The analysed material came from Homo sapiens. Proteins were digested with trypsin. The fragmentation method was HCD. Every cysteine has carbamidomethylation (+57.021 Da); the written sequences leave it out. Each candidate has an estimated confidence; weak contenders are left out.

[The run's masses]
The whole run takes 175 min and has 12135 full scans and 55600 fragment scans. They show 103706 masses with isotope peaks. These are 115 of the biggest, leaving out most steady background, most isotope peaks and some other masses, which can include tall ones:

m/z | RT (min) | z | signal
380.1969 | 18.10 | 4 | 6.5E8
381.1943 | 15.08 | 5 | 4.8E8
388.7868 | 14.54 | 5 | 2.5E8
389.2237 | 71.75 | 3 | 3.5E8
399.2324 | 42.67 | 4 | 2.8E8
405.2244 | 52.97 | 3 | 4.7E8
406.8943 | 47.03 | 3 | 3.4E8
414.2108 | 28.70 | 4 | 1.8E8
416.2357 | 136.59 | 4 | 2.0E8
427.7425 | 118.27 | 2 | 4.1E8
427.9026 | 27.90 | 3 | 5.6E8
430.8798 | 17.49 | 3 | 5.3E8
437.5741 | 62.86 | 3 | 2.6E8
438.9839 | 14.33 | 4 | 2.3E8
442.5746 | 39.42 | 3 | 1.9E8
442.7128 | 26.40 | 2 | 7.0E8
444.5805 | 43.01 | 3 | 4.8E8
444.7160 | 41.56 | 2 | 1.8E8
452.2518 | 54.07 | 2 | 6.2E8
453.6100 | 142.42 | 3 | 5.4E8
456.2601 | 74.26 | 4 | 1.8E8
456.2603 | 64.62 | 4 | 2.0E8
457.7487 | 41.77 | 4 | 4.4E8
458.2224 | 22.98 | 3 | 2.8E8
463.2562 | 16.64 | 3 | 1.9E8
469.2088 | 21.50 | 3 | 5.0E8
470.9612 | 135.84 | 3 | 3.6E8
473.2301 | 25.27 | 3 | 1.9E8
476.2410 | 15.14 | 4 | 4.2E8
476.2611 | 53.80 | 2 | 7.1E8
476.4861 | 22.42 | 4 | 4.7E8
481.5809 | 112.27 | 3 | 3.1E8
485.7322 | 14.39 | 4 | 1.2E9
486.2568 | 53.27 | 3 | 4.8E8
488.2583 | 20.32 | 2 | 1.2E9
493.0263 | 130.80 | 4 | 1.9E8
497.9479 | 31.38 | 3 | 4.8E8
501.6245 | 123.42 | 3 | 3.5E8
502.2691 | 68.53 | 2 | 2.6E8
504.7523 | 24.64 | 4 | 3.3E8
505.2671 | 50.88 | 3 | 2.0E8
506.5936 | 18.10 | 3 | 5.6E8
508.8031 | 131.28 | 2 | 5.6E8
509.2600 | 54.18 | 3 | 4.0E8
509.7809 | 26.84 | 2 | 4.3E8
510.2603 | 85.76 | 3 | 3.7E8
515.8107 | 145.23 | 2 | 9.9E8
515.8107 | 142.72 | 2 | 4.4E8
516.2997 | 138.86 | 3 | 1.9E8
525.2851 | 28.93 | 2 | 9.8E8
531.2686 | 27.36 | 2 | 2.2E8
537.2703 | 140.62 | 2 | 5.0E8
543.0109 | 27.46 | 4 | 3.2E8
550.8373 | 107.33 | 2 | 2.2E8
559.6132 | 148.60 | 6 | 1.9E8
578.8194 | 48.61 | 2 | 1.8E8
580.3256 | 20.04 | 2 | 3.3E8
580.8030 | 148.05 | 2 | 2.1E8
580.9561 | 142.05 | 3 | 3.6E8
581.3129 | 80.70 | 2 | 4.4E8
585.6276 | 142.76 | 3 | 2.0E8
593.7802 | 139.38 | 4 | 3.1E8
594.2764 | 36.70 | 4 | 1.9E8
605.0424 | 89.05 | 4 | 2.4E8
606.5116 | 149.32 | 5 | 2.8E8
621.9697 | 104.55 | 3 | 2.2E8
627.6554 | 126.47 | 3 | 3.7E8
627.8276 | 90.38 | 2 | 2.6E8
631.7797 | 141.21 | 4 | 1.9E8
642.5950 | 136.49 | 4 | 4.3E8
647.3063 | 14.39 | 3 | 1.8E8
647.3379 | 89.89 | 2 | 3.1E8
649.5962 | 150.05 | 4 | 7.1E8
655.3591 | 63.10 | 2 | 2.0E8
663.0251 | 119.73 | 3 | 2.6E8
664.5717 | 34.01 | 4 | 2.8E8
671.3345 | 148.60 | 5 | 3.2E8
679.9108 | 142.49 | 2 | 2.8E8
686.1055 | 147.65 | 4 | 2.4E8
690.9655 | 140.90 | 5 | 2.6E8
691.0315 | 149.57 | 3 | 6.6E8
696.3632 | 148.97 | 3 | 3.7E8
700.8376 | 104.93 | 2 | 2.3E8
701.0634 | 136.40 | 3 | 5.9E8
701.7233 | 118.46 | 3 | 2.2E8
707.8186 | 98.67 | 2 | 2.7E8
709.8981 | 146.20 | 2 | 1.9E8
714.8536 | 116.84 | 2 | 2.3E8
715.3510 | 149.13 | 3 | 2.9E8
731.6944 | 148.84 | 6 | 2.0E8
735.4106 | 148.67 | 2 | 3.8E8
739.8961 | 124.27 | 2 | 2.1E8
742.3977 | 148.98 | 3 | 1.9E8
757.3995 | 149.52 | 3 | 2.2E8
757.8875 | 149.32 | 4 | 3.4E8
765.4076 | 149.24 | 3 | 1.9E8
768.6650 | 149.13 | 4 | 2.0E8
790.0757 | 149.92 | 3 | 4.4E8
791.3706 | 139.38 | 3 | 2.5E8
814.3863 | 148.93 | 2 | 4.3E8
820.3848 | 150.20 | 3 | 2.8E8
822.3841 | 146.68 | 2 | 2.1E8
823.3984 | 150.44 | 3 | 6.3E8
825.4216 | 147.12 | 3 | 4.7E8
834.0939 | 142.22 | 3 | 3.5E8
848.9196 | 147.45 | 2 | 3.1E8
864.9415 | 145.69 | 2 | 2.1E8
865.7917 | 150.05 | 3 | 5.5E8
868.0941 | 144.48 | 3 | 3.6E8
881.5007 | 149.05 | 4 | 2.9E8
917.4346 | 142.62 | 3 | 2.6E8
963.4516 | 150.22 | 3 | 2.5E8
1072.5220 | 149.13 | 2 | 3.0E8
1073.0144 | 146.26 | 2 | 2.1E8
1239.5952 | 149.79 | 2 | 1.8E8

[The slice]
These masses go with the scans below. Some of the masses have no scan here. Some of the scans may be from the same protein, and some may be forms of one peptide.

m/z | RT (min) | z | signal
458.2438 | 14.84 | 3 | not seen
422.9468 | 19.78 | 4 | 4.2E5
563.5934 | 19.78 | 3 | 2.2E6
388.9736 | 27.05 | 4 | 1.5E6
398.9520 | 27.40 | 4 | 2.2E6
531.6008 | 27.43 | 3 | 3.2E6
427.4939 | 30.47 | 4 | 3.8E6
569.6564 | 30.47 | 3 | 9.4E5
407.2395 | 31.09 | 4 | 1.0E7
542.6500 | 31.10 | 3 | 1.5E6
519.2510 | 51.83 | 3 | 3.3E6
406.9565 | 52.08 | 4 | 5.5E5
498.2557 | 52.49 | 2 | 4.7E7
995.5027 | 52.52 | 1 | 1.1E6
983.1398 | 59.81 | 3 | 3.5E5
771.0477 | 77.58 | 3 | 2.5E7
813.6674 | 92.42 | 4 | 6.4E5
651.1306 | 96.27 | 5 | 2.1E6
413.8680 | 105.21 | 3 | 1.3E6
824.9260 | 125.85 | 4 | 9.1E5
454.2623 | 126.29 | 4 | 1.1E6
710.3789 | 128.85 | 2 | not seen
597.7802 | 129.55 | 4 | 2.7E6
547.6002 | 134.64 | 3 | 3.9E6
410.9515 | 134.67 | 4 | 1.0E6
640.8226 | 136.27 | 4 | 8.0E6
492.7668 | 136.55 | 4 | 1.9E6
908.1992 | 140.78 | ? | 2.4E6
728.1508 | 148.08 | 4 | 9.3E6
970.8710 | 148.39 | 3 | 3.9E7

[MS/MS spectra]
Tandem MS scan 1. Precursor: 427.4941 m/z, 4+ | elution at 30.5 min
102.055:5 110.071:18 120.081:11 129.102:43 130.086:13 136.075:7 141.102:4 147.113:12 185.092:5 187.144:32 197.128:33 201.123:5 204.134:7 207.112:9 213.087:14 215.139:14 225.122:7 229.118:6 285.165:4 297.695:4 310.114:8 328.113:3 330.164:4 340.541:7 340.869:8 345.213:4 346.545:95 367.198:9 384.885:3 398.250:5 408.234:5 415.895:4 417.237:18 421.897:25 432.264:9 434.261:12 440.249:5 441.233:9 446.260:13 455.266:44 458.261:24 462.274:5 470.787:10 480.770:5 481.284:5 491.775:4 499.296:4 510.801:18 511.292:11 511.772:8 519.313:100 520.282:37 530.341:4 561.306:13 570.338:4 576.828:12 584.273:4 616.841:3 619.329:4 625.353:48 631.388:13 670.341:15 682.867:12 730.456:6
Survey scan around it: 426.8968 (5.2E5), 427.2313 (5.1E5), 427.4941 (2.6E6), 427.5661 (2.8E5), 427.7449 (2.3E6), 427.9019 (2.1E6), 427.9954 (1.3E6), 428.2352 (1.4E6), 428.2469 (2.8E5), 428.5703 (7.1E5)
Proposed peptides:
- KTLDPDPAIRRPAEK (prob. 90%)
Peak annotations: 147.11 (y1), 470.79 (y8++), 519.31 (y9++), 346.55 (y9+++), 576.83 (y10++), 384.89 (y10+++), 625.35 (y11++), 417.24 (y11+++), 682.87 (y12++), 458.26 (b4), 670.34 (b6), 129.10 (y1-H2O), 130.09 (y1-NH3), 330.16 (y3-NH3), 462.27 (y8-NH3++), 510.80 (y9-NH3++), 616.84 (y11-NH3++), 440.25 (b4-H2O), 441.23 (b4-NH3), 185.09 (int DP-CO), 187.14 (int TL-CO), 197.13 (int TL-H2O), 201.12 (int LD-CO), 213.09 (int DP), 215.14 (int TL), 229.12 (int LD), 328.11 (int DPD), 102.06 (E immonium)

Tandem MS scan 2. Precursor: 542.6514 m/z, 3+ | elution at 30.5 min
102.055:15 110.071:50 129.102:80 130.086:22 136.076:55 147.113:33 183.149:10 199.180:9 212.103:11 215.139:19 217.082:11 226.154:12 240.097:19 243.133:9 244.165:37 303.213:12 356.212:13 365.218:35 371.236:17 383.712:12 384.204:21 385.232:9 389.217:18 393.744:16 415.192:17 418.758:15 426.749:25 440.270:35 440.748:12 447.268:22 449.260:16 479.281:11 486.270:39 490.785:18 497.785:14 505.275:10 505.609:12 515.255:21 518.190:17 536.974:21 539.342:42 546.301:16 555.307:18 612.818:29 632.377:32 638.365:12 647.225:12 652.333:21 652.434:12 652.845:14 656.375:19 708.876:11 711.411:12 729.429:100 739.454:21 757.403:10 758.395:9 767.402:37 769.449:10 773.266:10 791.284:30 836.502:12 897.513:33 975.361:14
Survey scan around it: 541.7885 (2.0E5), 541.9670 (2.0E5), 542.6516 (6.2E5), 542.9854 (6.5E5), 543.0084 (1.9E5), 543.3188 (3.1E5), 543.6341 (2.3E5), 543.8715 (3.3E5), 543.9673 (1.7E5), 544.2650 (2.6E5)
Proposed peptides:
- LERKEIQPPYKPK (prob. 99%)
Peak annotations: 147.11 (y1), 244.17 (y2), 632.38 (y5), 729.43 (y6), 365.22 (y6++), 243.13 (b2), 656.38 (b5), 769.45 (b6), 385.23 (b6++), 897.51 (b7), 449.26 (b7++), 497.79 (b8++), 129.10 (y1-H2O), 130.09 (y1-NH3), 226.15 (y2-H2O), 638.37 (b5-H2O), 440.75 (b7-NH3++), 215.14 (a2), 371.24 (a3), 536.97 (p-NH3+++), 389.22 (int PYK), 486.27 (int PPYK), 102.06 (E immonium), 136.08 (Y immonium)

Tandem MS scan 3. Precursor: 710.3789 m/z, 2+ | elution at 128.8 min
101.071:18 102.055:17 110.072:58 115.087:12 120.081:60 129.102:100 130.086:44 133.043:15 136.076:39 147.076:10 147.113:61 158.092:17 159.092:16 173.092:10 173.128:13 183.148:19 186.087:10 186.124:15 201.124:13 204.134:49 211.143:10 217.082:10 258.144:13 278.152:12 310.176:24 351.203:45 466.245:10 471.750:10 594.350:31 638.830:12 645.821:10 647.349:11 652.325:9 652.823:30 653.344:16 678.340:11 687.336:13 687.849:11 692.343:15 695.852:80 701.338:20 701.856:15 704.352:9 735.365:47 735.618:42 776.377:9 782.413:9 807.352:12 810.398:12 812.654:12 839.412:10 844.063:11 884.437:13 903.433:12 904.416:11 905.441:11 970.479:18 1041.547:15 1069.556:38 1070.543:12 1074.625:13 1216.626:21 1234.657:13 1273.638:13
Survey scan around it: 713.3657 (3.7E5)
Proposed peptides:
- NACGALRNLVFGK (prob. 99%)
Peak annotations: 147.11 (y1), 204.13 (y2), 351.20 (y3), 1074.63 (y10), 1234.66 (y11), 186.09 (b2), 970.48 (b9), 1069.56 (b10), 1216.63 (b11), 1273.64 (b12), 129.10 (y1-H2O), 130.09 (y1-NH3), 186.12 (y2-H2O), 158.09 (a2), 701.86 (p-NH3++), 120.08 (F immonium), 133.04 (C(cam) immonium)

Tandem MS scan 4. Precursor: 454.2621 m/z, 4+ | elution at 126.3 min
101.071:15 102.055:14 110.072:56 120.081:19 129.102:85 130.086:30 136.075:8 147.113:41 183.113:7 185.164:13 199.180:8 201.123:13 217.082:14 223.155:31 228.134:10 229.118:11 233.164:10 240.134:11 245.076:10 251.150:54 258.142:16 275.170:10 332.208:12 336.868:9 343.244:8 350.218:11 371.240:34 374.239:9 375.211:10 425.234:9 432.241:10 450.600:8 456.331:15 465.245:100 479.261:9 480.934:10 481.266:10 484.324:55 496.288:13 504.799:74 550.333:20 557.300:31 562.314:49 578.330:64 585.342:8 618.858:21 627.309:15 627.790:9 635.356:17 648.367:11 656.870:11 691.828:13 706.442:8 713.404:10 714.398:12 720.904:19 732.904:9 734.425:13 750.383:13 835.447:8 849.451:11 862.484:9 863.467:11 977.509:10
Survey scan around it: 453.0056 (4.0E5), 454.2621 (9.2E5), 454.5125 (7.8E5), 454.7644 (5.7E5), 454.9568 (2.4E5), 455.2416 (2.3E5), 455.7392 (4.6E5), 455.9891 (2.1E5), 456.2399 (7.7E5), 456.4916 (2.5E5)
Proposed peptides:
- HLVDLLDHRVLEVQK (prob. 99%)
Peak annotations: 147.11 (y1), 275.17 (y2), 374.24 (y3), 504.80 (y8++), 336.87 (y8+++), 562.31 (y9++), 375.21 (y9+++), 618.86 (y10++), 450.60 (y11+++), 732.90 (y12++), 251.15 (b2), 350.22 (b3), 465.25 (b4), 578.33 (b5), 720.90 (b12++), 480.93 (b12+++), 129.10 (y1-H2O), 130.09 (y1-NH3), 258.14 (y2-NH3), 496.29 (y8-NH3++), 332.21 (b3-H2O), 223.16 (a2), 550.33 (a5), 201.12 (int DL-CO), 228.13 (int VQ), 229.12 (int DL), 479.26 (int LLDH), 101.07 (Q immonium), 102.06 (E immonium), 110.07 (H immonium), 481.27 (b12+++ M+1)

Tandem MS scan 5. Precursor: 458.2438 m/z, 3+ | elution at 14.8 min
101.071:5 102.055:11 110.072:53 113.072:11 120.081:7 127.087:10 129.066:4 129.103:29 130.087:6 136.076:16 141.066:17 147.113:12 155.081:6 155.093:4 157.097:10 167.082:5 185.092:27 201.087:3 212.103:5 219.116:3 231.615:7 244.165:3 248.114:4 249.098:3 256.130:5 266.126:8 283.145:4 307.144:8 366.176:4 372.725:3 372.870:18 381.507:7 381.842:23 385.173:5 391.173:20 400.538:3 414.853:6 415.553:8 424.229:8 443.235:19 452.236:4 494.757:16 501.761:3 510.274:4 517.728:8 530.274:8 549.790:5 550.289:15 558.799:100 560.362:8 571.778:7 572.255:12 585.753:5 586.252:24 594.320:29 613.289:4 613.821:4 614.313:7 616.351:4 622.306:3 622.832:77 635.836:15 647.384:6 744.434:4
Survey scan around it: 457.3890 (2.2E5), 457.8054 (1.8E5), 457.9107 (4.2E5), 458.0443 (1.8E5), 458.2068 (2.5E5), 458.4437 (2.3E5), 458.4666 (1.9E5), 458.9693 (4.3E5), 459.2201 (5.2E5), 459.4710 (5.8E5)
Proposed peptides:
- SPSPGNSPSGRTVK with an M+2 precursor (prob. 80%)
Peak annotations: 147.11 (y1), 560.36 (y5), 647.38 (y6), 744.43 (y7), 372.73 (y7++), 501.76 (y10++), 550.29 (y11++), 185.09 (b2), 129.10 (y1-H2O), 130.09 (y1-NH3), 167.08 (b2-H2O), 157.10 (a2)

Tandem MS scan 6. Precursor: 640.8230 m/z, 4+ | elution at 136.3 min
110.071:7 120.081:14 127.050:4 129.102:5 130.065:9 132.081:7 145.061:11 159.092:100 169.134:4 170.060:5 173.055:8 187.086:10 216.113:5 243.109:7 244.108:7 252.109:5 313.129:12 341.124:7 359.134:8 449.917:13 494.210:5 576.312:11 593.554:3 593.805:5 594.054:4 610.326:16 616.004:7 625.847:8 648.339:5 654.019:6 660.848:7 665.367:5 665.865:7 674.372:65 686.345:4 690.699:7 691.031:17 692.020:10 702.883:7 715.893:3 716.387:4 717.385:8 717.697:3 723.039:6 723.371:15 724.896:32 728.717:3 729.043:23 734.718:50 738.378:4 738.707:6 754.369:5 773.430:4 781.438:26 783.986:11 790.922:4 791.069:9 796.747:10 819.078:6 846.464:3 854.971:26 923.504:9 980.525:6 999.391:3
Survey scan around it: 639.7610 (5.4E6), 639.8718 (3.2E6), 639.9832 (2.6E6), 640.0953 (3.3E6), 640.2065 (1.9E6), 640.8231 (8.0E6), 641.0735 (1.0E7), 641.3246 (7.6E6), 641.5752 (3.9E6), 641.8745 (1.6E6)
Proposed peptides:
- DGWNQNHFITPVSTLERDRFK (prob. 99%)
Peak annotations: 576.31 (y9++), 625.85 (y10++), 674.37 (y11++), 449.92 (y11+++), 724.90 (y12++), 781.44 (y13++), 854.97 (y14++), 923.50 (y15++), 616.00 (y15+++), 980.53 (y16++), 654.02 (y16+++), 734.72 (y18+++), 796.75 (y19+++), 173.06 (b2), 359.13 (b3), 129.10 (y1-H2O), 665.37 (y11-H2O++), 665.87 (y11-NH3++), 715.89 (y12-H2O++), 716.39 (y12-NH3++), 846.46 (y14-NH3++), 341.12 (b3-H2O), 145.06 (a2), 216.11 (int GW-CO), 243.11 (int NQ), 244.11 (int GW), 252.11 (int NH), 494.21 (int NQNH), 110.07 (H immonium), 120.08 (F immonium), 159.09 (W immonium)

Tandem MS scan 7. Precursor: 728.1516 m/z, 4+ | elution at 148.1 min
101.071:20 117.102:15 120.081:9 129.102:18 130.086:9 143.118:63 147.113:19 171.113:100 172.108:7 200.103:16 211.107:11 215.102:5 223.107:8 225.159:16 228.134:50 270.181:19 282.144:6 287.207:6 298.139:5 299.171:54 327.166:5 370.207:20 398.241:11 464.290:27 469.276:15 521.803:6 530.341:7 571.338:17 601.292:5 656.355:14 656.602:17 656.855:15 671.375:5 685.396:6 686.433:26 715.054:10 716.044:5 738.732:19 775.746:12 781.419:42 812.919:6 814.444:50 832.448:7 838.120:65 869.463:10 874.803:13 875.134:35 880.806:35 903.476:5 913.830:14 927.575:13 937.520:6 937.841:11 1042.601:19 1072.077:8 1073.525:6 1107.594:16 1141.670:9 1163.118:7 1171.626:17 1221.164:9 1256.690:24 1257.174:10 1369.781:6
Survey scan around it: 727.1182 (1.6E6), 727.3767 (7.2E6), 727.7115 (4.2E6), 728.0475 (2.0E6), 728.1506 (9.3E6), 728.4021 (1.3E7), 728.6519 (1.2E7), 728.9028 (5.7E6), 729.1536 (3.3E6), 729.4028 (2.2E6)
Proposed peptides:
- VAVQAVQAMNRICVLDVDLQGVRNIK (prob. 99%)
Peak annotations: 147.11 (y1), 530.34 (y4), 686.43 (y6), 927.58 (y8), 464.29 (y8++), 1042.60 (y9), 521.80 (y9++), 1141.67 (y10), 571.34 (y10++), 1256.69 (y11), 1369.78 (y12), 685.40 (y12++), 671.38 (y17+++), 1072.08 (y18++), 715.05 (y18+++), 1107.59 (y19++), 738.73 (y19+++), 1171.63 (y20++), 781.42 (y20+++), 1221.16 (y21++), 814.44 (y21+++), 838.12 (y22+++), 880.81 (y23+++), 913.83 (y24+++), 171.11 (b2), 270.18 (b3), 398.24 (b4), 469.28 (b5), 129.10 (y1-H2O), 130.09 (y1-NH3), 1163.12 (y20-NH3++), 143.12 (a2), 172.11 (int QA-CO), 200.10 (int QA), 215.10 (int DV), 228.13 (int VQ), 299.17 (int AVQ), 370.21 (int AVQA), 101.07 (Q immonium)

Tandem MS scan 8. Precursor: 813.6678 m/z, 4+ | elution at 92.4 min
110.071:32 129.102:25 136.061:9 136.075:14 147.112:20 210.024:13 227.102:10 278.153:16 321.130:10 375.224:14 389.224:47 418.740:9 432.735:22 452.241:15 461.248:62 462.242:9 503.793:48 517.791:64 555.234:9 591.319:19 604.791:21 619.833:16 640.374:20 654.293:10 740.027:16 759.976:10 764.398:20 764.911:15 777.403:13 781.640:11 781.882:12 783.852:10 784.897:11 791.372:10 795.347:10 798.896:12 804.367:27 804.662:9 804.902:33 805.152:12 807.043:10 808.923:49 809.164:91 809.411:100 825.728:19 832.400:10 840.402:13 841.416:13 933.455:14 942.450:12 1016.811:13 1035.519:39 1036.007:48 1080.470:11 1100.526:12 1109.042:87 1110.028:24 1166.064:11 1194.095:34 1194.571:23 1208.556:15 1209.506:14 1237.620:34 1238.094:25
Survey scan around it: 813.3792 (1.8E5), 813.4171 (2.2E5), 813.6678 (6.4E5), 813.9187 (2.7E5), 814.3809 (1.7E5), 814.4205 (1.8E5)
Proposed peptides:
- RLLQEHSGIFGFSVSHTTRNPRPGEENGK with an M+1 precursor (prob. 90%)
Peak annotations: 147.11 (y1), 452.24 (y12+++), 840.40 (y15++), 933.46 (y17++), 1035.52 (y19++), 1109.04 (y20++), 777.40 (y21+++), 1194.10 (y22++), 1237.62 (y23++), 640.37 (b5), 389.22 (b6++), 432.74 (b7++), 461.25 (b8++), 517.79 (b9++), 591.32 (b10++), 619.83 (b11++), 129.10 (y1-H2O), 1100.53 (y20-NH3++), 808.92 (p-H2O++++), 809.16 (p-NH3++++), 110.07 (H immonium), 809.41 (p-NH3++++ M+1)

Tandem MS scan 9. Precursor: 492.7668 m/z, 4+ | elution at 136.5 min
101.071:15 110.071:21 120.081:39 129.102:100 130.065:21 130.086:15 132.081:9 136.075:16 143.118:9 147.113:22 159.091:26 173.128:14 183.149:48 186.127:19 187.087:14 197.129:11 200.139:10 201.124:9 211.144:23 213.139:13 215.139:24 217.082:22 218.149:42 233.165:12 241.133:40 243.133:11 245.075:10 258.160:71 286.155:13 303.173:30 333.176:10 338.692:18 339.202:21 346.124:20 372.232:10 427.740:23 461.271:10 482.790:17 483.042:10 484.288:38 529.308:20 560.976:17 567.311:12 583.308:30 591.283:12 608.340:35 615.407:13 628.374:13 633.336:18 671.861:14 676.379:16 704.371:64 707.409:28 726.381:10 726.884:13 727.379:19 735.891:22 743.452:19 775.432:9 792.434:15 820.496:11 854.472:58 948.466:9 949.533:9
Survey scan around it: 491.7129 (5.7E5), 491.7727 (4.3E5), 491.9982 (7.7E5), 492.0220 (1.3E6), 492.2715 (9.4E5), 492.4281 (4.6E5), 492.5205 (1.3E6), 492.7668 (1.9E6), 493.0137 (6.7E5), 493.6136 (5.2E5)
Proposed peptides:
- LDRTFAVTDELVFKDAK (prob. 99%)
Peak annotations: 147.11 (y1), 218.15 (y2), 333.18 (y3), 461.27 (y4), 608.34 (y5), 707.41 (y6), 820.50 (y7), 949.53 (y8), 583.31 (y10++), 633.34 (b5), 704.37 (b6), 129.10 (y1-H2O), 130.09 (y1-NH3), 200.14 (y2-H2O), 201.12 (a2), 676.38 (a6), 346.12 (int TDE), 120.08 (F immonium)

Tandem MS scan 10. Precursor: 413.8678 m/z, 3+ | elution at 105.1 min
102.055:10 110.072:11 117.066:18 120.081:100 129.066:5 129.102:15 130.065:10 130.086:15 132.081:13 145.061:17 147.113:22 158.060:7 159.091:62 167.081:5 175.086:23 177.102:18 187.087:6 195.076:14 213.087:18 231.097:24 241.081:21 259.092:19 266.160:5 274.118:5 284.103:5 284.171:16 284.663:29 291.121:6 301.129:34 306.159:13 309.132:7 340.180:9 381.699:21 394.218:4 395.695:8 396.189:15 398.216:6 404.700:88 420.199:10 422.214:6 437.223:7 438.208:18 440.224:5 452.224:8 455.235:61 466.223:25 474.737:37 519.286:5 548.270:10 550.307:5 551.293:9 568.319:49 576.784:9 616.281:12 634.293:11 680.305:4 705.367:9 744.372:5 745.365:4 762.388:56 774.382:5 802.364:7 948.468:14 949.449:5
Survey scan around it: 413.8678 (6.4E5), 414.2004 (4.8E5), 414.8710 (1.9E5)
Proposed peptides:
- SGFWGWRTDK (prob. 99%)
Peak annotations: 147.11 (y1), 519.29 (y4), 705.37 (y5), 762.39 (y6), 381.70 (y6++), 948.47 (y7), 474.74 (y7++), 548.27 (y8++), 576.78 (y9++), 145.06 (b2), 129.10 (y1-H2O), 130.09 (y1-NH3), 744.37 (y6-H2O), 745.37 (y6-NH3), 466.22 (y7-NH3++), 274.12 (b3-H2O), 117.07 (a2), 120.08 (F immonium), 159.09 (W immonium)

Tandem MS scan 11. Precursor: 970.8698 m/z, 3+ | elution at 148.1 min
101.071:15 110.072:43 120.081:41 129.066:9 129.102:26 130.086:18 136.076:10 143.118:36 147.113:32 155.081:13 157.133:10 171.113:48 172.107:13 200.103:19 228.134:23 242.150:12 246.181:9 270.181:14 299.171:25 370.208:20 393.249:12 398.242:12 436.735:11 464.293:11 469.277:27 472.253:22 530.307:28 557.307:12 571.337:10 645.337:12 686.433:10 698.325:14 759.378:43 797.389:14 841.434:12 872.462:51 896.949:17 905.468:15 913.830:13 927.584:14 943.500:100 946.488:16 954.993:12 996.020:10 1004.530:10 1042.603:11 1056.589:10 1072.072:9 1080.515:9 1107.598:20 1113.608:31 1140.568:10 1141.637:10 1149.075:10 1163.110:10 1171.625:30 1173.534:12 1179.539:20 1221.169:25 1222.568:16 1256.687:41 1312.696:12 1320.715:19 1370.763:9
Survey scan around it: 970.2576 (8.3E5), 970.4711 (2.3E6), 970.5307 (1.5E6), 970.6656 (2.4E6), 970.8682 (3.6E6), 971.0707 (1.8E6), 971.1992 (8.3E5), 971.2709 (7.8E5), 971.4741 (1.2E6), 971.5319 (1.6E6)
Proposed peptides:
- VAVQAVQAMNRICVLDVDLQGVRNIK with an M+1 precursor (prob. 99%)
Peak annotations: 147.11 (y1), 686.43 (y6), 927.58 (y8), 464.29 (y8++), 1042.60 (y9), 571.34 (y10++), 1256.69 (y11), 1072.07 (y18++), 1107.60 (y19++), 1171.63 (y20++), 1221.17 (y21++), 1320.72 (y23++), 913.83 (y24+++), 171.11 (b2), 270.18 (b3), 398.24 (b4), 469.28 (b5), 129.10 (y1-H2O), 130.09 (y1-NH3), 1163.11 (y20-NH3++), 143.12 (a2), 299.17 (int AVQ), 370.21 (int AVQA), 101.07 (Q immonium)

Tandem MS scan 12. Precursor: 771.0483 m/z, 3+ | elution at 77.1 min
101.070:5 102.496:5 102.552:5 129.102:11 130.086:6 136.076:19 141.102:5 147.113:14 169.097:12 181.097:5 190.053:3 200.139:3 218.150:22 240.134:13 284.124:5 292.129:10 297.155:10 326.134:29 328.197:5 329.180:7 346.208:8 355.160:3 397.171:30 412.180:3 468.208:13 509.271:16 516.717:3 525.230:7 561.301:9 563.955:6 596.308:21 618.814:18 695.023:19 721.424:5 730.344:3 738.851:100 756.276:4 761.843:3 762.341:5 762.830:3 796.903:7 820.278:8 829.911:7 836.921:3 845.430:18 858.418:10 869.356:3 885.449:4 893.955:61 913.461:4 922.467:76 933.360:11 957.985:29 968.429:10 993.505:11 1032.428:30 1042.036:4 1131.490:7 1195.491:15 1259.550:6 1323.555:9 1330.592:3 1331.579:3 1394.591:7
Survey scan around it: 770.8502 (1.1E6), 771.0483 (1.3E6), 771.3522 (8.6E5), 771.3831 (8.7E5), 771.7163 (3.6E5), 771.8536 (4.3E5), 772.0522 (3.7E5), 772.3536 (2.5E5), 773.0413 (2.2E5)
Proposed peptides:
- [Acetyl]-ADPAAGPPPSEGEESTVRFARK (prob. 90%)
Peak annotations: 147.11 (y1), 796.90 (y14++), 845.43 (y15++), 893.96 (y16++), 922.47 (y17++), 957.99 (y18++), 993.51 (y19++), 1042.04 (y20++), 695.02 (y20+++), 326.13 (b3), 397.17 (b4), 468.21 (b5), 525.23 (b6), 129.10 (y1-H2O), 130.09 (y1-NH3), 836.92 (y15-NH3++), 885.45 (y16-NH3++), 913.46 (y17-H2O++), 240.13 (int PAA), 284.12 (int DPA), 297.16 (int PAAG), 355.16 (int DPAA)

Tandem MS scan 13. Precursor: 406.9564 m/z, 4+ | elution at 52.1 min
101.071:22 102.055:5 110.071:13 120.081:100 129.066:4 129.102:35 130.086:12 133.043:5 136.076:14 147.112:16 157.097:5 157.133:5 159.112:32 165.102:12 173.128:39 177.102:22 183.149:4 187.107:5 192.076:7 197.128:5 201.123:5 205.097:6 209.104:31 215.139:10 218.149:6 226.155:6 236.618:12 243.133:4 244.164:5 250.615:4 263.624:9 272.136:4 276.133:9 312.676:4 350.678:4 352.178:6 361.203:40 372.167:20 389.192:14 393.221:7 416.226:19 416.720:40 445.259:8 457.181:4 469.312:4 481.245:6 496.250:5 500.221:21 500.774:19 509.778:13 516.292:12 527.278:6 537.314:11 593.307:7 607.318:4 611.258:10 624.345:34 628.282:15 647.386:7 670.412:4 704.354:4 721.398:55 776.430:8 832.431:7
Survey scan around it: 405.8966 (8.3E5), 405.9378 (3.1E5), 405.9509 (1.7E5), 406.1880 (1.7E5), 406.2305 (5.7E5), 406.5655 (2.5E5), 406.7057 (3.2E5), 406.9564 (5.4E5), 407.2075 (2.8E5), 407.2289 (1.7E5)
Proposed peptides:
- AHYQAGFQPSFRSK with an M+1 precursor (prob. 99%)
Peak annotations: 147.11 (y1), 537.31 (y4), 624.35 (y5), 312.68 (y5++), 721.40 (y6), 361.20 (y6++), 527.28 (y9++), 209.10 (b2), 372.17 (b3), 500.22 (b4), 250.62 (b4++), 628.28 (b6), 129.10 (y1-H2O), 130.09 (y1-NH3), 607.32 (y5-NH3), 832.43 (y7-NH3), 416.23 (y7-H2O++), 416.72 (y7-NH3++), 611.26 (b6-NH3), 129.07 (int AG), 177.10 (int GF-CO), 205.10 (int GF), 276.13 (int FQ), 101.07 (Q immonium), 110.07 (H immonium), 120.08 (F immonium), 136.08 (Y immonium)

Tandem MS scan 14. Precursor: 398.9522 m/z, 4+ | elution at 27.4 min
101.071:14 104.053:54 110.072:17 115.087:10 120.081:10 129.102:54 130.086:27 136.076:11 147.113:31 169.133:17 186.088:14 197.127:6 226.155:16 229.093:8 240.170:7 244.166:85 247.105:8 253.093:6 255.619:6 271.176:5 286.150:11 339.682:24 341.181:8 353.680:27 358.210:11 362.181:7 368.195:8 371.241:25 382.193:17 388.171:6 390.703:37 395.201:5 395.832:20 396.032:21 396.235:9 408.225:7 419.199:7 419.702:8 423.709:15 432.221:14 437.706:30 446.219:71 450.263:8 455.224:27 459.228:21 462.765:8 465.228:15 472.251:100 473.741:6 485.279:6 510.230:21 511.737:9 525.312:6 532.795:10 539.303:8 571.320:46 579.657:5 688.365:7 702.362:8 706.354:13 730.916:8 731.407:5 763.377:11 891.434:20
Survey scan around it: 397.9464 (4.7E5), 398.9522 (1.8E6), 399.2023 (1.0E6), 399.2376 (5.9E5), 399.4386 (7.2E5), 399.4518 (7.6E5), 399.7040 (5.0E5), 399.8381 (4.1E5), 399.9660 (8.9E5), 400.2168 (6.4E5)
Proposed peptides:
- KEHDPVGQMVNNPK (prob. 99%)
Peak annotations: 147.11 (y1), 244.17 (y2), 358.21 (y3), 472.25 (y4), 571.32 (y5), 702.36 (y6), 395.20 (b3), 510.23 (b4), 255.62 (b4++), 706.35 (b6), 353.68 (b6++), 763.38 (b7), 382.19 (b7++), 891.43 (b8), 446.22 (b8++), 511.74 (b9++), 129.10 (y1-H2O), 130.09 (y1-NH3), 226.16 (y2-H2O), 341.18 (y3-NH3), 455.22 (y4-NH3), 247.11 (b4-NH3++), 437.71 (b8-NH3++), 169.13 (int PV-CO), 186.09 (int GQ), 197.13 (int PV), 229.09 (int NN), 253.09 (int HD), 101.07 (Q immonium), 104.05 (M immonium), 110.07 (H immonium)

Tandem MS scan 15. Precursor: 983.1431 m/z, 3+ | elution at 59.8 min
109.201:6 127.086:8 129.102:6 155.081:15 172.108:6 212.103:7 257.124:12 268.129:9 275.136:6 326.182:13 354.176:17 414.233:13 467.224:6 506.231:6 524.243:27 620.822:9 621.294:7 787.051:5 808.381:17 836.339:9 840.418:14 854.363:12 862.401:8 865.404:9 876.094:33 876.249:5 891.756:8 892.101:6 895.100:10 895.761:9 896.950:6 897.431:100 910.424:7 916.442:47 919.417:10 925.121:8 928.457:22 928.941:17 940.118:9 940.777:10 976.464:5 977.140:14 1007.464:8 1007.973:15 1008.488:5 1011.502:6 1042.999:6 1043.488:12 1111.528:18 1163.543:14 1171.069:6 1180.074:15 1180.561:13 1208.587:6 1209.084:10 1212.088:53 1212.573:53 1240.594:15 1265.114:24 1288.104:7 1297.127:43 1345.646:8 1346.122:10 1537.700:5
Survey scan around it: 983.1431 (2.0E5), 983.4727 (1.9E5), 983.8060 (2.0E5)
Proposed peptides: no reliable match

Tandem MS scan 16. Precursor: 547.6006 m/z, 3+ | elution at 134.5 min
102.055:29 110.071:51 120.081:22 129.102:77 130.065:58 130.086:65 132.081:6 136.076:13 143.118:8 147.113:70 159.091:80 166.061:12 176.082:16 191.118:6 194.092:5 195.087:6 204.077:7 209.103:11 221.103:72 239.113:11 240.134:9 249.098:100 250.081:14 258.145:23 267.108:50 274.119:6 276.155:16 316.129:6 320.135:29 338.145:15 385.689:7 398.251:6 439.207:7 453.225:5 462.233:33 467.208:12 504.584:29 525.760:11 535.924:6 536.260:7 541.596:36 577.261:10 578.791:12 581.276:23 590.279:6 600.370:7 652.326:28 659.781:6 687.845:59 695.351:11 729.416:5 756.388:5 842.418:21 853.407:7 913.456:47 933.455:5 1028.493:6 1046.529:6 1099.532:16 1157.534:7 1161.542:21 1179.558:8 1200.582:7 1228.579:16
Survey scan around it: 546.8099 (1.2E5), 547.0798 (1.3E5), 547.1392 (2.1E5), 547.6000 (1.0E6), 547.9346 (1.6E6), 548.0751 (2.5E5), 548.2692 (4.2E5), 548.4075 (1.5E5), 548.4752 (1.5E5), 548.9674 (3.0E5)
Proposed peptides:
- EHAFFRYIDWEK (prob. 99%)
Peak annotations: 147.11 (y1), 276.16 (y2), 462.23 (y3), 577.26 (y4), 853.41 (y6), 578.79 (y8++), 652.33 (y9++), 687.85 (y10++), 504.58 (y11+++), 267.11 (b2), 338.15 (b3), 1179.56 (b9), 590.28 (b9++), 129.10 (y1-H2O), 130.09 (y1-NH3), 258.15 (y2-H2O), 249.10 (b2-H2O), 320.14 (b3-H2O), 467.21 (b4-H2O), 385.69 (b6-H2O++), 1161.54 (b9-H2O), 581.28 (b9-H2O++), 102.06 (a1), 239.11 (a2), 541.60 (p-H2O+++), 209.10 (int HA), 316.13 (int WE), 110.07 (H immonium), 120.08 (F immonium), 136.08 (Y immonium), 159.09 (W immonium)

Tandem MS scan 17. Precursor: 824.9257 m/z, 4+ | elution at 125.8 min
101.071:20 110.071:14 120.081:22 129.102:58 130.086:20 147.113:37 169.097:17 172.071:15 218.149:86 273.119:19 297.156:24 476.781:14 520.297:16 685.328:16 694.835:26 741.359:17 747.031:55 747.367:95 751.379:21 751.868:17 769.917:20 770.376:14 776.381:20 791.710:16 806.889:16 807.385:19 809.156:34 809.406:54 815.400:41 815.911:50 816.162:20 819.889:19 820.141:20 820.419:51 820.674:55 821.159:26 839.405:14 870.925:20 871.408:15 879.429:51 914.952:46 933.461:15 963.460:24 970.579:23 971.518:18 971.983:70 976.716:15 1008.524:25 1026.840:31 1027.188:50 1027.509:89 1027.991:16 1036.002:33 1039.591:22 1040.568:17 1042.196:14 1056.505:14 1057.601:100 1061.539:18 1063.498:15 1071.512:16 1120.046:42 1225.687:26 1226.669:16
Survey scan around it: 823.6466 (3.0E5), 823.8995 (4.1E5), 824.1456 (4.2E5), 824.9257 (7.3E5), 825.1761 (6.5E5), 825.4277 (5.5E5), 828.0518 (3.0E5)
Proposed peptides:
- NGTILRLTTSPAQNAQQLHERIQSSSMDAK with an M+1 precursor (prob. 90%)
Peak annotations: 147.11 (y1), 218.15 (y2), 694.84 (y12++), 751.38 (y13++), 815.40 (y14++), 879.43 (y15++), 914.95 (y16++), 971.98 (y17++), 1036.00 (y18++), 1071.51 (y19++), 1120.05 (y20++), 747.03 (y20+++), 1008.52 (y27+++), 1042.20 (y28+++), 172.07 (b2), 273.12 (b3), 970.58 (b9), 1057.60 (b10), 1225.69 (b12), 769.92 (b15++), 1026.84 (b28+++), 129.10 (y1-H2O), 130.09 (y1-NH3), 806.89 (y14-NH3++), 870.93 (y15-NH3++), 963.46 (y17-NH3++), 476.78 (b9-H2O++), 1039.59 (b10-H2O), 1040.57 (b10-NH3), 520.30 (b10-H2O++), 820.42 (p-NH3++++), 169.10 (int PA), 297.16 (int PAQ), 101.07 (Q immonium), 110.07 (H immonium), 747.37 (y20+++ M+1), 807.39 (y14-NH3++ M+1), 820.67 (p-NH3++++ M+1)

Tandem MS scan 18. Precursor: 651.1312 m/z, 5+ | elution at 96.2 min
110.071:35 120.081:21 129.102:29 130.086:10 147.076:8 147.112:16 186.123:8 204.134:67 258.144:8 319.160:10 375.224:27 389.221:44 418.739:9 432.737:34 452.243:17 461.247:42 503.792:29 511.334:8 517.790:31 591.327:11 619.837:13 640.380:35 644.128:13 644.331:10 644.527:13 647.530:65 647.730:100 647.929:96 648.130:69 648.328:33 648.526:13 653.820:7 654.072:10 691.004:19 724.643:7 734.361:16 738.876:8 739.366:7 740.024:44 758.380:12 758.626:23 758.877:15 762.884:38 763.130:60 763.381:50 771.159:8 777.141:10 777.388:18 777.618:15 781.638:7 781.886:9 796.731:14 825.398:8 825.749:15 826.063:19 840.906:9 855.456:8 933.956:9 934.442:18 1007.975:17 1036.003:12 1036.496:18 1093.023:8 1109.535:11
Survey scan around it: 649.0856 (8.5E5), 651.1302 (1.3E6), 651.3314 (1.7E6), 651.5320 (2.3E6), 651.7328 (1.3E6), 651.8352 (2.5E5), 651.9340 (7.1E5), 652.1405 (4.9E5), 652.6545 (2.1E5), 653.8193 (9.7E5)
Proposed peptides:
- RLLQEHSGIFGFSVSHTTRNPRPGEEN[Deamidated]GK (prob. 90%)
Peak annotations: 147.11 (y1), 204.13 (y2), 319.16 (y3), 840.91 (y15++), 933.96 (y17++), 1036.00 (y19++), 691.00 (y19+++), 1109.54 (y20++), 740.02 (y20+++), 796.73 (y22+++), 511.33 (b4), 640.38 (b5), 389.22 (b6++), 432.74 (b7++), 461.25 (b8++), 517.79 (b9++), 591.33 (b10++), 619.84 (b11++), 129.10 (y1-H2O), 130.09 (y1-NH3), 186.12 (y2-H2O), 452.24 (b8-H2O++), 647.53 (p-H2O^5), 647.73 (p-NH3^5), 258.14 (int SGI), 110.07 (H immonium), 120.08 (F immonium), 647.93 (p-NH3^5 M+1), 648.13 (p-NH3^5 M+2), 648.33 (p-NH3^5 M+3), 1036.50 (y19++ M+1)

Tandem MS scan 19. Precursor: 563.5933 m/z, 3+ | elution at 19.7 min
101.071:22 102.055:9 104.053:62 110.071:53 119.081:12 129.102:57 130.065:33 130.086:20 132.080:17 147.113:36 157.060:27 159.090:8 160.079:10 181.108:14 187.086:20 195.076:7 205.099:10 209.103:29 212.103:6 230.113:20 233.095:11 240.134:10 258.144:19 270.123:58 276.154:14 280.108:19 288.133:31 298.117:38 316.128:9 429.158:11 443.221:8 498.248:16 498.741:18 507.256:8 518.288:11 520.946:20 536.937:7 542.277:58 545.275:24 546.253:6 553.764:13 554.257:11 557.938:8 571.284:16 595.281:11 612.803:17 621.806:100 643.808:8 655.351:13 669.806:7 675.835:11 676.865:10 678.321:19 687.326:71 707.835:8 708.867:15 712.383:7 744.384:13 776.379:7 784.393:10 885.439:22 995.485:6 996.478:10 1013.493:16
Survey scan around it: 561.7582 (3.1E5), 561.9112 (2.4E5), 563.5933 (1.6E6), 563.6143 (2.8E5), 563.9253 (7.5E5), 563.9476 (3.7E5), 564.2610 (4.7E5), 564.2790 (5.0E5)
Proposed peptides:
- EWMTQQTEHNKEK (prob. 99%)
Peak annotations: 147.11 (y1), 276.15 (y2), 518.29 (y4), 655.35 (y5), 784.39 (y6), 885.44 (y7), 443.22 (y7++), 1013.49 (y8), 507.26 (y8++), 571.28 (y9++), 621.81 (y10++), 687.33 (y11++), 316.13 (b2), 129.10 (y1-H2O), 130.09 (y1-NH3), 258.14 (y2-H2O), 995.49 (y8-H2O), 996.48 (y8-NH3), 498.25 (y8-H2O++), 498.74 (y8-NH3++), 612.80 (y10-H2O++), 678.32 (y11-H2O++), 298.12 (b2-H2O), 429.16 (b3-H2O), 102.06 (a1), 288.13 (a2), 205.10 (int MT-CO), 212.10 (int TQ-H2O), 230.11 (int TQ), 233.10 (int MT), 101.07 (Q immonium), 104.05 (M immonium), 110.07 (H immonium), 159.09 (W immonium)

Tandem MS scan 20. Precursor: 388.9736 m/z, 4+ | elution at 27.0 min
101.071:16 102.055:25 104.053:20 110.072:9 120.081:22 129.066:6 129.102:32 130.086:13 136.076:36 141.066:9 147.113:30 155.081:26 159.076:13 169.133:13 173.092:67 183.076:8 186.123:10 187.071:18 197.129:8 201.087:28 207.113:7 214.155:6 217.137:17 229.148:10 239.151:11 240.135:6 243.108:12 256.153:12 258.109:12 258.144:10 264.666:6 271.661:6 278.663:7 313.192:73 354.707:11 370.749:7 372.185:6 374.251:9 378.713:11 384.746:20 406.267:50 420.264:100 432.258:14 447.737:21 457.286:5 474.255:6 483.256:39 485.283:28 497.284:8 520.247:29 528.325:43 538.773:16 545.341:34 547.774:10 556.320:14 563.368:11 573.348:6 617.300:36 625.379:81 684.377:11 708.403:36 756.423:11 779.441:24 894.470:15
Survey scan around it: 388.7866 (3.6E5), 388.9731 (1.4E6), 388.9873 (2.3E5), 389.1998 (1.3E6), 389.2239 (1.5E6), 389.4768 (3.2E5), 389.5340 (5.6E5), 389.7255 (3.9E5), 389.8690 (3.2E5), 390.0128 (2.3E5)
Proposed peptides:
- VRTQAQIMPGARPK (prob. 98%)
Peak annotations: 147.11 (y1), 528.33 (y5), 264.67 (y5++), 625.38 (y6), 313.19 (y6++), 756.42 (y7), 378.71 (y7++), 485.28 (b4), 556.32 (b5), 278.66 (b5++), 684.38 (b6), 129.10 (y1-H2O), 130.09 (y1-NH3), 256.15 (y5-NH3++), 239.15 (b2-NH3), 120.08 (b2-NH3++), 457.29 (a4), 101.07 (Q immonium), 104.05 (M immonium)
Apparently also in the isolation window: AEADAYIREK, 3+, precursor 389.20. Ions: 201.09 (b2), 432.26 (y3), 545.34 (y4), 708.40 (y5), 779.44 (y6), 894.47 (y7)

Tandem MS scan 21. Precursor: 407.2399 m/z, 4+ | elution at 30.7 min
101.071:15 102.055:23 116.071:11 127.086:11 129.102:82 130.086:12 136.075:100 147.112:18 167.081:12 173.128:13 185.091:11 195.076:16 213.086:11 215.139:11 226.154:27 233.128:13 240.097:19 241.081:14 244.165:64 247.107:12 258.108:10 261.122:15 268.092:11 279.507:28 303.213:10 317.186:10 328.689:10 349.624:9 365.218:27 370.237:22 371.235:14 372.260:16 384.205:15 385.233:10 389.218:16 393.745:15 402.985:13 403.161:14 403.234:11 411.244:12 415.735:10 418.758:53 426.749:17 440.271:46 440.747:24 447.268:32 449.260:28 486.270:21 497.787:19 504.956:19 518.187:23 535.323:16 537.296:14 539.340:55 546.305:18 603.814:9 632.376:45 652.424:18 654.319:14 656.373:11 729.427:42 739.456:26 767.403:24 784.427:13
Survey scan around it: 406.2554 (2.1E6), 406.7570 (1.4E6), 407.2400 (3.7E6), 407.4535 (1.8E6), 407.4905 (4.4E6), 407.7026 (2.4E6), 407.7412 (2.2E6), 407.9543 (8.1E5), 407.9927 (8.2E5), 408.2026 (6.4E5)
Same neutral mass as scan 2, in a different charge state and at about the same time. Shared peaks include that scan's b6++, b7++, b8++, y1, y2, y5, y6 and y6++.
Proposed peptides:
- LERKEIQPPYKPK (prob. 99%)
Peak annotations: 147.11 (y1), 244.17 (y2), 372.26 (y3), 535.32 (y4), 632.38 (y5), 729.43 (y6), 365.22 (y6++), 504.96 (y12+++), 656.37 (b5), 328.69 (b5++), 385.23 (b6++), 449.26 (b7++), 497.79 (b8++), 129.10 (y1-H2O), 130.09 (y1-NH3), 226.15 (y2-H2O), 440.75 (b7-NH3++), 215.14 (a2), 371.24 (a3), 402.99 (p-NH3++++), 389.22 (int PYK), 486.27 (int PPYK), 101.07 (Q immonium), 102.06 (E immonium), 136.08 (Y immonium), 403.23 (p-NH3++++ M+1)

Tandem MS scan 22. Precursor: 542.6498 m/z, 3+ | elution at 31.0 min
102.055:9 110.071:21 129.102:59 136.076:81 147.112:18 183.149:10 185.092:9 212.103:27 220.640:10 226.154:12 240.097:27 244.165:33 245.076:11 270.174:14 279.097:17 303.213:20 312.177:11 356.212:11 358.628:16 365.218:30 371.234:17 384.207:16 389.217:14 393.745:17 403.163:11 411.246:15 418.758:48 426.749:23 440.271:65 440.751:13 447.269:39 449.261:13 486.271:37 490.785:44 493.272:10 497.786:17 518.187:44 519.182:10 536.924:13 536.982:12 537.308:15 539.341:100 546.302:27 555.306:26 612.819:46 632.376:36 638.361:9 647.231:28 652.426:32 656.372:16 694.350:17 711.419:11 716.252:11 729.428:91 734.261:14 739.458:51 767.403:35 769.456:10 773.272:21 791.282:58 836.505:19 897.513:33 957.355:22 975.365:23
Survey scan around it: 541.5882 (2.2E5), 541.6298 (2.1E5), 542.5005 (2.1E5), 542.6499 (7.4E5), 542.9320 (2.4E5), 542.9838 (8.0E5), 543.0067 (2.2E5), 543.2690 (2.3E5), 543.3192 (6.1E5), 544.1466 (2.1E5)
Same neutral mass as scan 21, in a different charge state and at about the same time. Recurring here: that scan's b5, b7++, b8++, y1, y2, y5, y6 and y6++.
Proposed peptides:
- LERKEIQPPYKPK (prob. 99%)
Peak annotations: 147.11 (y1), 244.17 (y2), 632.38 (y5), 729.43 (y6), 365.22 (y6++), 656.37 (b5), 769.46 (b6), 897.51 (b7), 449.26 (b7++), 497.79 (b8++), 129.10 (y1-H2O), 226.15 (y2-H2O), 638.36 (b5-H2O), 440.75 (b7-NH3++), 537.31 (b9-H2O++), 389.22 (int PYK), 486.27 (int PPYK), 102.06 (E immonium), 136.08 (Y immonium)
Apparently also in the isolation window: QEYDEAGPSIVHRK, 3+, precursor 543.61. Ions: 303.21 (y2), 440.27 (y3), 539.34 (y4), 652.43 (y5), 739.46 (y6), 836.51 (y7)

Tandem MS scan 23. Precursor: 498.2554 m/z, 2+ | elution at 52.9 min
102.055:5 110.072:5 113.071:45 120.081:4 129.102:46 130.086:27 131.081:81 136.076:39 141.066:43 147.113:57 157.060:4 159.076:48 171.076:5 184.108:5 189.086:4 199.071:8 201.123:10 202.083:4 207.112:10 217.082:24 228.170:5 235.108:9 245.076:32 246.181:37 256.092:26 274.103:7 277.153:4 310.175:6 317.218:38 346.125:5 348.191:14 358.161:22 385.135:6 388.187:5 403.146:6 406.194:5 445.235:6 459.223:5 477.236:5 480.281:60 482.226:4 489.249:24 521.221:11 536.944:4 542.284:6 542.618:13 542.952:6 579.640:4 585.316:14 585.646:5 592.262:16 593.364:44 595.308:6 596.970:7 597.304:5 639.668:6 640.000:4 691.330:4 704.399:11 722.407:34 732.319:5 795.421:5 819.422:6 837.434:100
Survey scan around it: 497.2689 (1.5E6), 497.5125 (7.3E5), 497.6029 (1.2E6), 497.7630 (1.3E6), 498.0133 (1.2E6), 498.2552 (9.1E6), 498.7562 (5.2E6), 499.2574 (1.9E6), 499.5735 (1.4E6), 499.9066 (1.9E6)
Proposed peptides:
- GTDELYAVK (prob. 99%)
Peak annotations: 147.11 (y1), 246.18 (y2), 317.22 (y3), 480.28 (y4), 593.36 (y5), 722.41 (y6), 837.43 (y7), 159.08 (b2), 274.10 (b3), 403.15 (b4), 129.10 (y1-H2O), 130.09 (y1-NH3), 228.17 (y2-H2O), 704.40 (y6-H2O), 819.42 (y7-H2O), 141.07 (b2-H2O), 256.09 (b3-H2O), 385.14 (b4-H2O), 732.32 (b7-H2O), 131.08 (a2), 489.25 (p-H2O++), 189.09 (int TD-CO), 199.07 (int TD-H2O), 207.11 (int YA-CO), 217.08 (int TD), 235.11 (int YA), 245.08 (int DE), 277.15 (int LY), 346.13 (int TDE), 348.19 (int LYA), 358.16 (int DEL), 388.19 (int ELY-H2O), 406.19 (int ELY), 477.24 (int ELYA), 521.22 (int DELY), 102.06 (E immonium), 136.08 (Y immonium)

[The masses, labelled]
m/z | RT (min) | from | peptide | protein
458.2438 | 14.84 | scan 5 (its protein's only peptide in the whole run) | SPSPGNSPSGRTVK with an M+2 precursor (uncertain) | MAP3K1, if the peptide is right (rests on one peptide)
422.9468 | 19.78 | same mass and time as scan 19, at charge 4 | EWMTQQTEHNKEK | SUPV3L1
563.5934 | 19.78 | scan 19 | EWMTQQTEHNKEK | SUPV3L1
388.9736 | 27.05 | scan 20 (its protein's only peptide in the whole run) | VRTQAQIMPGARPK | GPRASP1 (rests on one peptide)
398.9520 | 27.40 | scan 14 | KEHDPVGQMVNNPK | CSE1L
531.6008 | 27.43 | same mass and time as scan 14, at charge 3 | KEHDPVGQMVNNPK | CSE1L
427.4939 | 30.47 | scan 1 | KTLDPDPAIRRPAEK | CSE1L
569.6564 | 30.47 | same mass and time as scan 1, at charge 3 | KTLDPDPAIRRPAEK | CSE1L
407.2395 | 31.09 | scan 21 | LERKEIQPPYKPK | PRKCB
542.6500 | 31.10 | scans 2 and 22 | LERKEIQPPYKPK | PRKCB
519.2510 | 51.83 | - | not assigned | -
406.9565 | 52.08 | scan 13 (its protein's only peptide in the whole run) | AHYQAGFQPSFRSK with an M+1 precursor | GPRASP1 (rests on one peptide)
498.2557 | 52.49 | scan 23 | GTDELYAVK | PRKCB
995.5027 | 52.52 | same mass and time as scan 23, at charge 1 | GTDELYAVK | PRKCB
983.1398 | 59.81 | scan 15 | not assigned | -
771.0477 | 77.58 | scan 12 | [Acetyl]-ADPAAGPPPSEGEESTVRFARK | PRKCB
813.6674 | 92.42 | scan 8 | RLLQEHSGIFGFSVSHTTRNPRPGEENGK with an M+1 precursor | GUK1
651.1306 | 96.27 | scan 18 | RLLQEHSGIFGFSVSHTTRNPRPGEEN[Deamidated]GK | GUK1
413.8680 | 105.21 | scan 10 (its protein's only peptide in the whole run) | SGFWGWRTDK | ANKRD13A (rests on one peptide)
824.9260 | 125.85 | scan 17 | NGTILRLTTSPAQNAQQLHERIQSSSMDAK with an M+1 precursor | ELMO1
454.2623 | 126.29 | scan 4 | HLVDLLDHRVLEVQK | PKP4
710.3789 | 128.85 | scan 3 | NACGALRNLVFGK | PKP4
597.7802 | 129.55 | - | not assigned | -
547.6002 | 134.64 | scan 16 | EHAFFRYIDWEK | PRKCB
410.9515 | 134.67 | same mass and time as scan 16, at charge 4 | EHAFFRYIDWEK | PRKCB
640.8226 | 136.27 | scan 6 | DGWNQNHFITPVSTLERDRFK | PKP4
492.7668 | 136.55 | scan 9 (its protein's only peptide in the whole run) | LDRTFAVTDELVFKDAK | CCDC22 (rests on one peptide)
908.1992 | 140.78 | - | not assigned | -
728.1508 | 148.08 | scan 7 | VAVQAVQAMNRICVLDVDLQGVRNIK | GUK1
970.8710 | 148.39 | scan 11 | VAVQAVQAMNRICVLDVDLQGVRNIK with an M+1 precursor | GUK1

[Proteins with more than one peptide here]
- Scans 1 and 14: 2 peptides of Exportin-2 (CSE1L, P55060). These scans cover residues 17-31 and 912-925 of its 971 residues.
- Scans 2, 12, 16, 21, 22 and 23: 4 peptides of Protein kinase C beta type (PRKCB, P05771). These scans cover residues 2-23, 363-371 and 596-620 of its 671 residues.
- Scans 3, 4 and 6: 3 peptides of Plakophilin-4 (PKP4, Q99569). These scans cover residues 574-601 and 1004-1024 of its 1192 residues.
- Scans 7, 8, 11 and 18: 2 peptides of Guanylate kinase (GUK1, Q16774). These scans cover residues 23-51 and 86-111 of its 197 residues.
- Scans 13 and 20: 2 peptides of G-protein coupled receptor-associated sorting protein 1 (GPRASP1, Q5JY77). These scans cover residues 40-53 and 154-167 of its 1395 residues.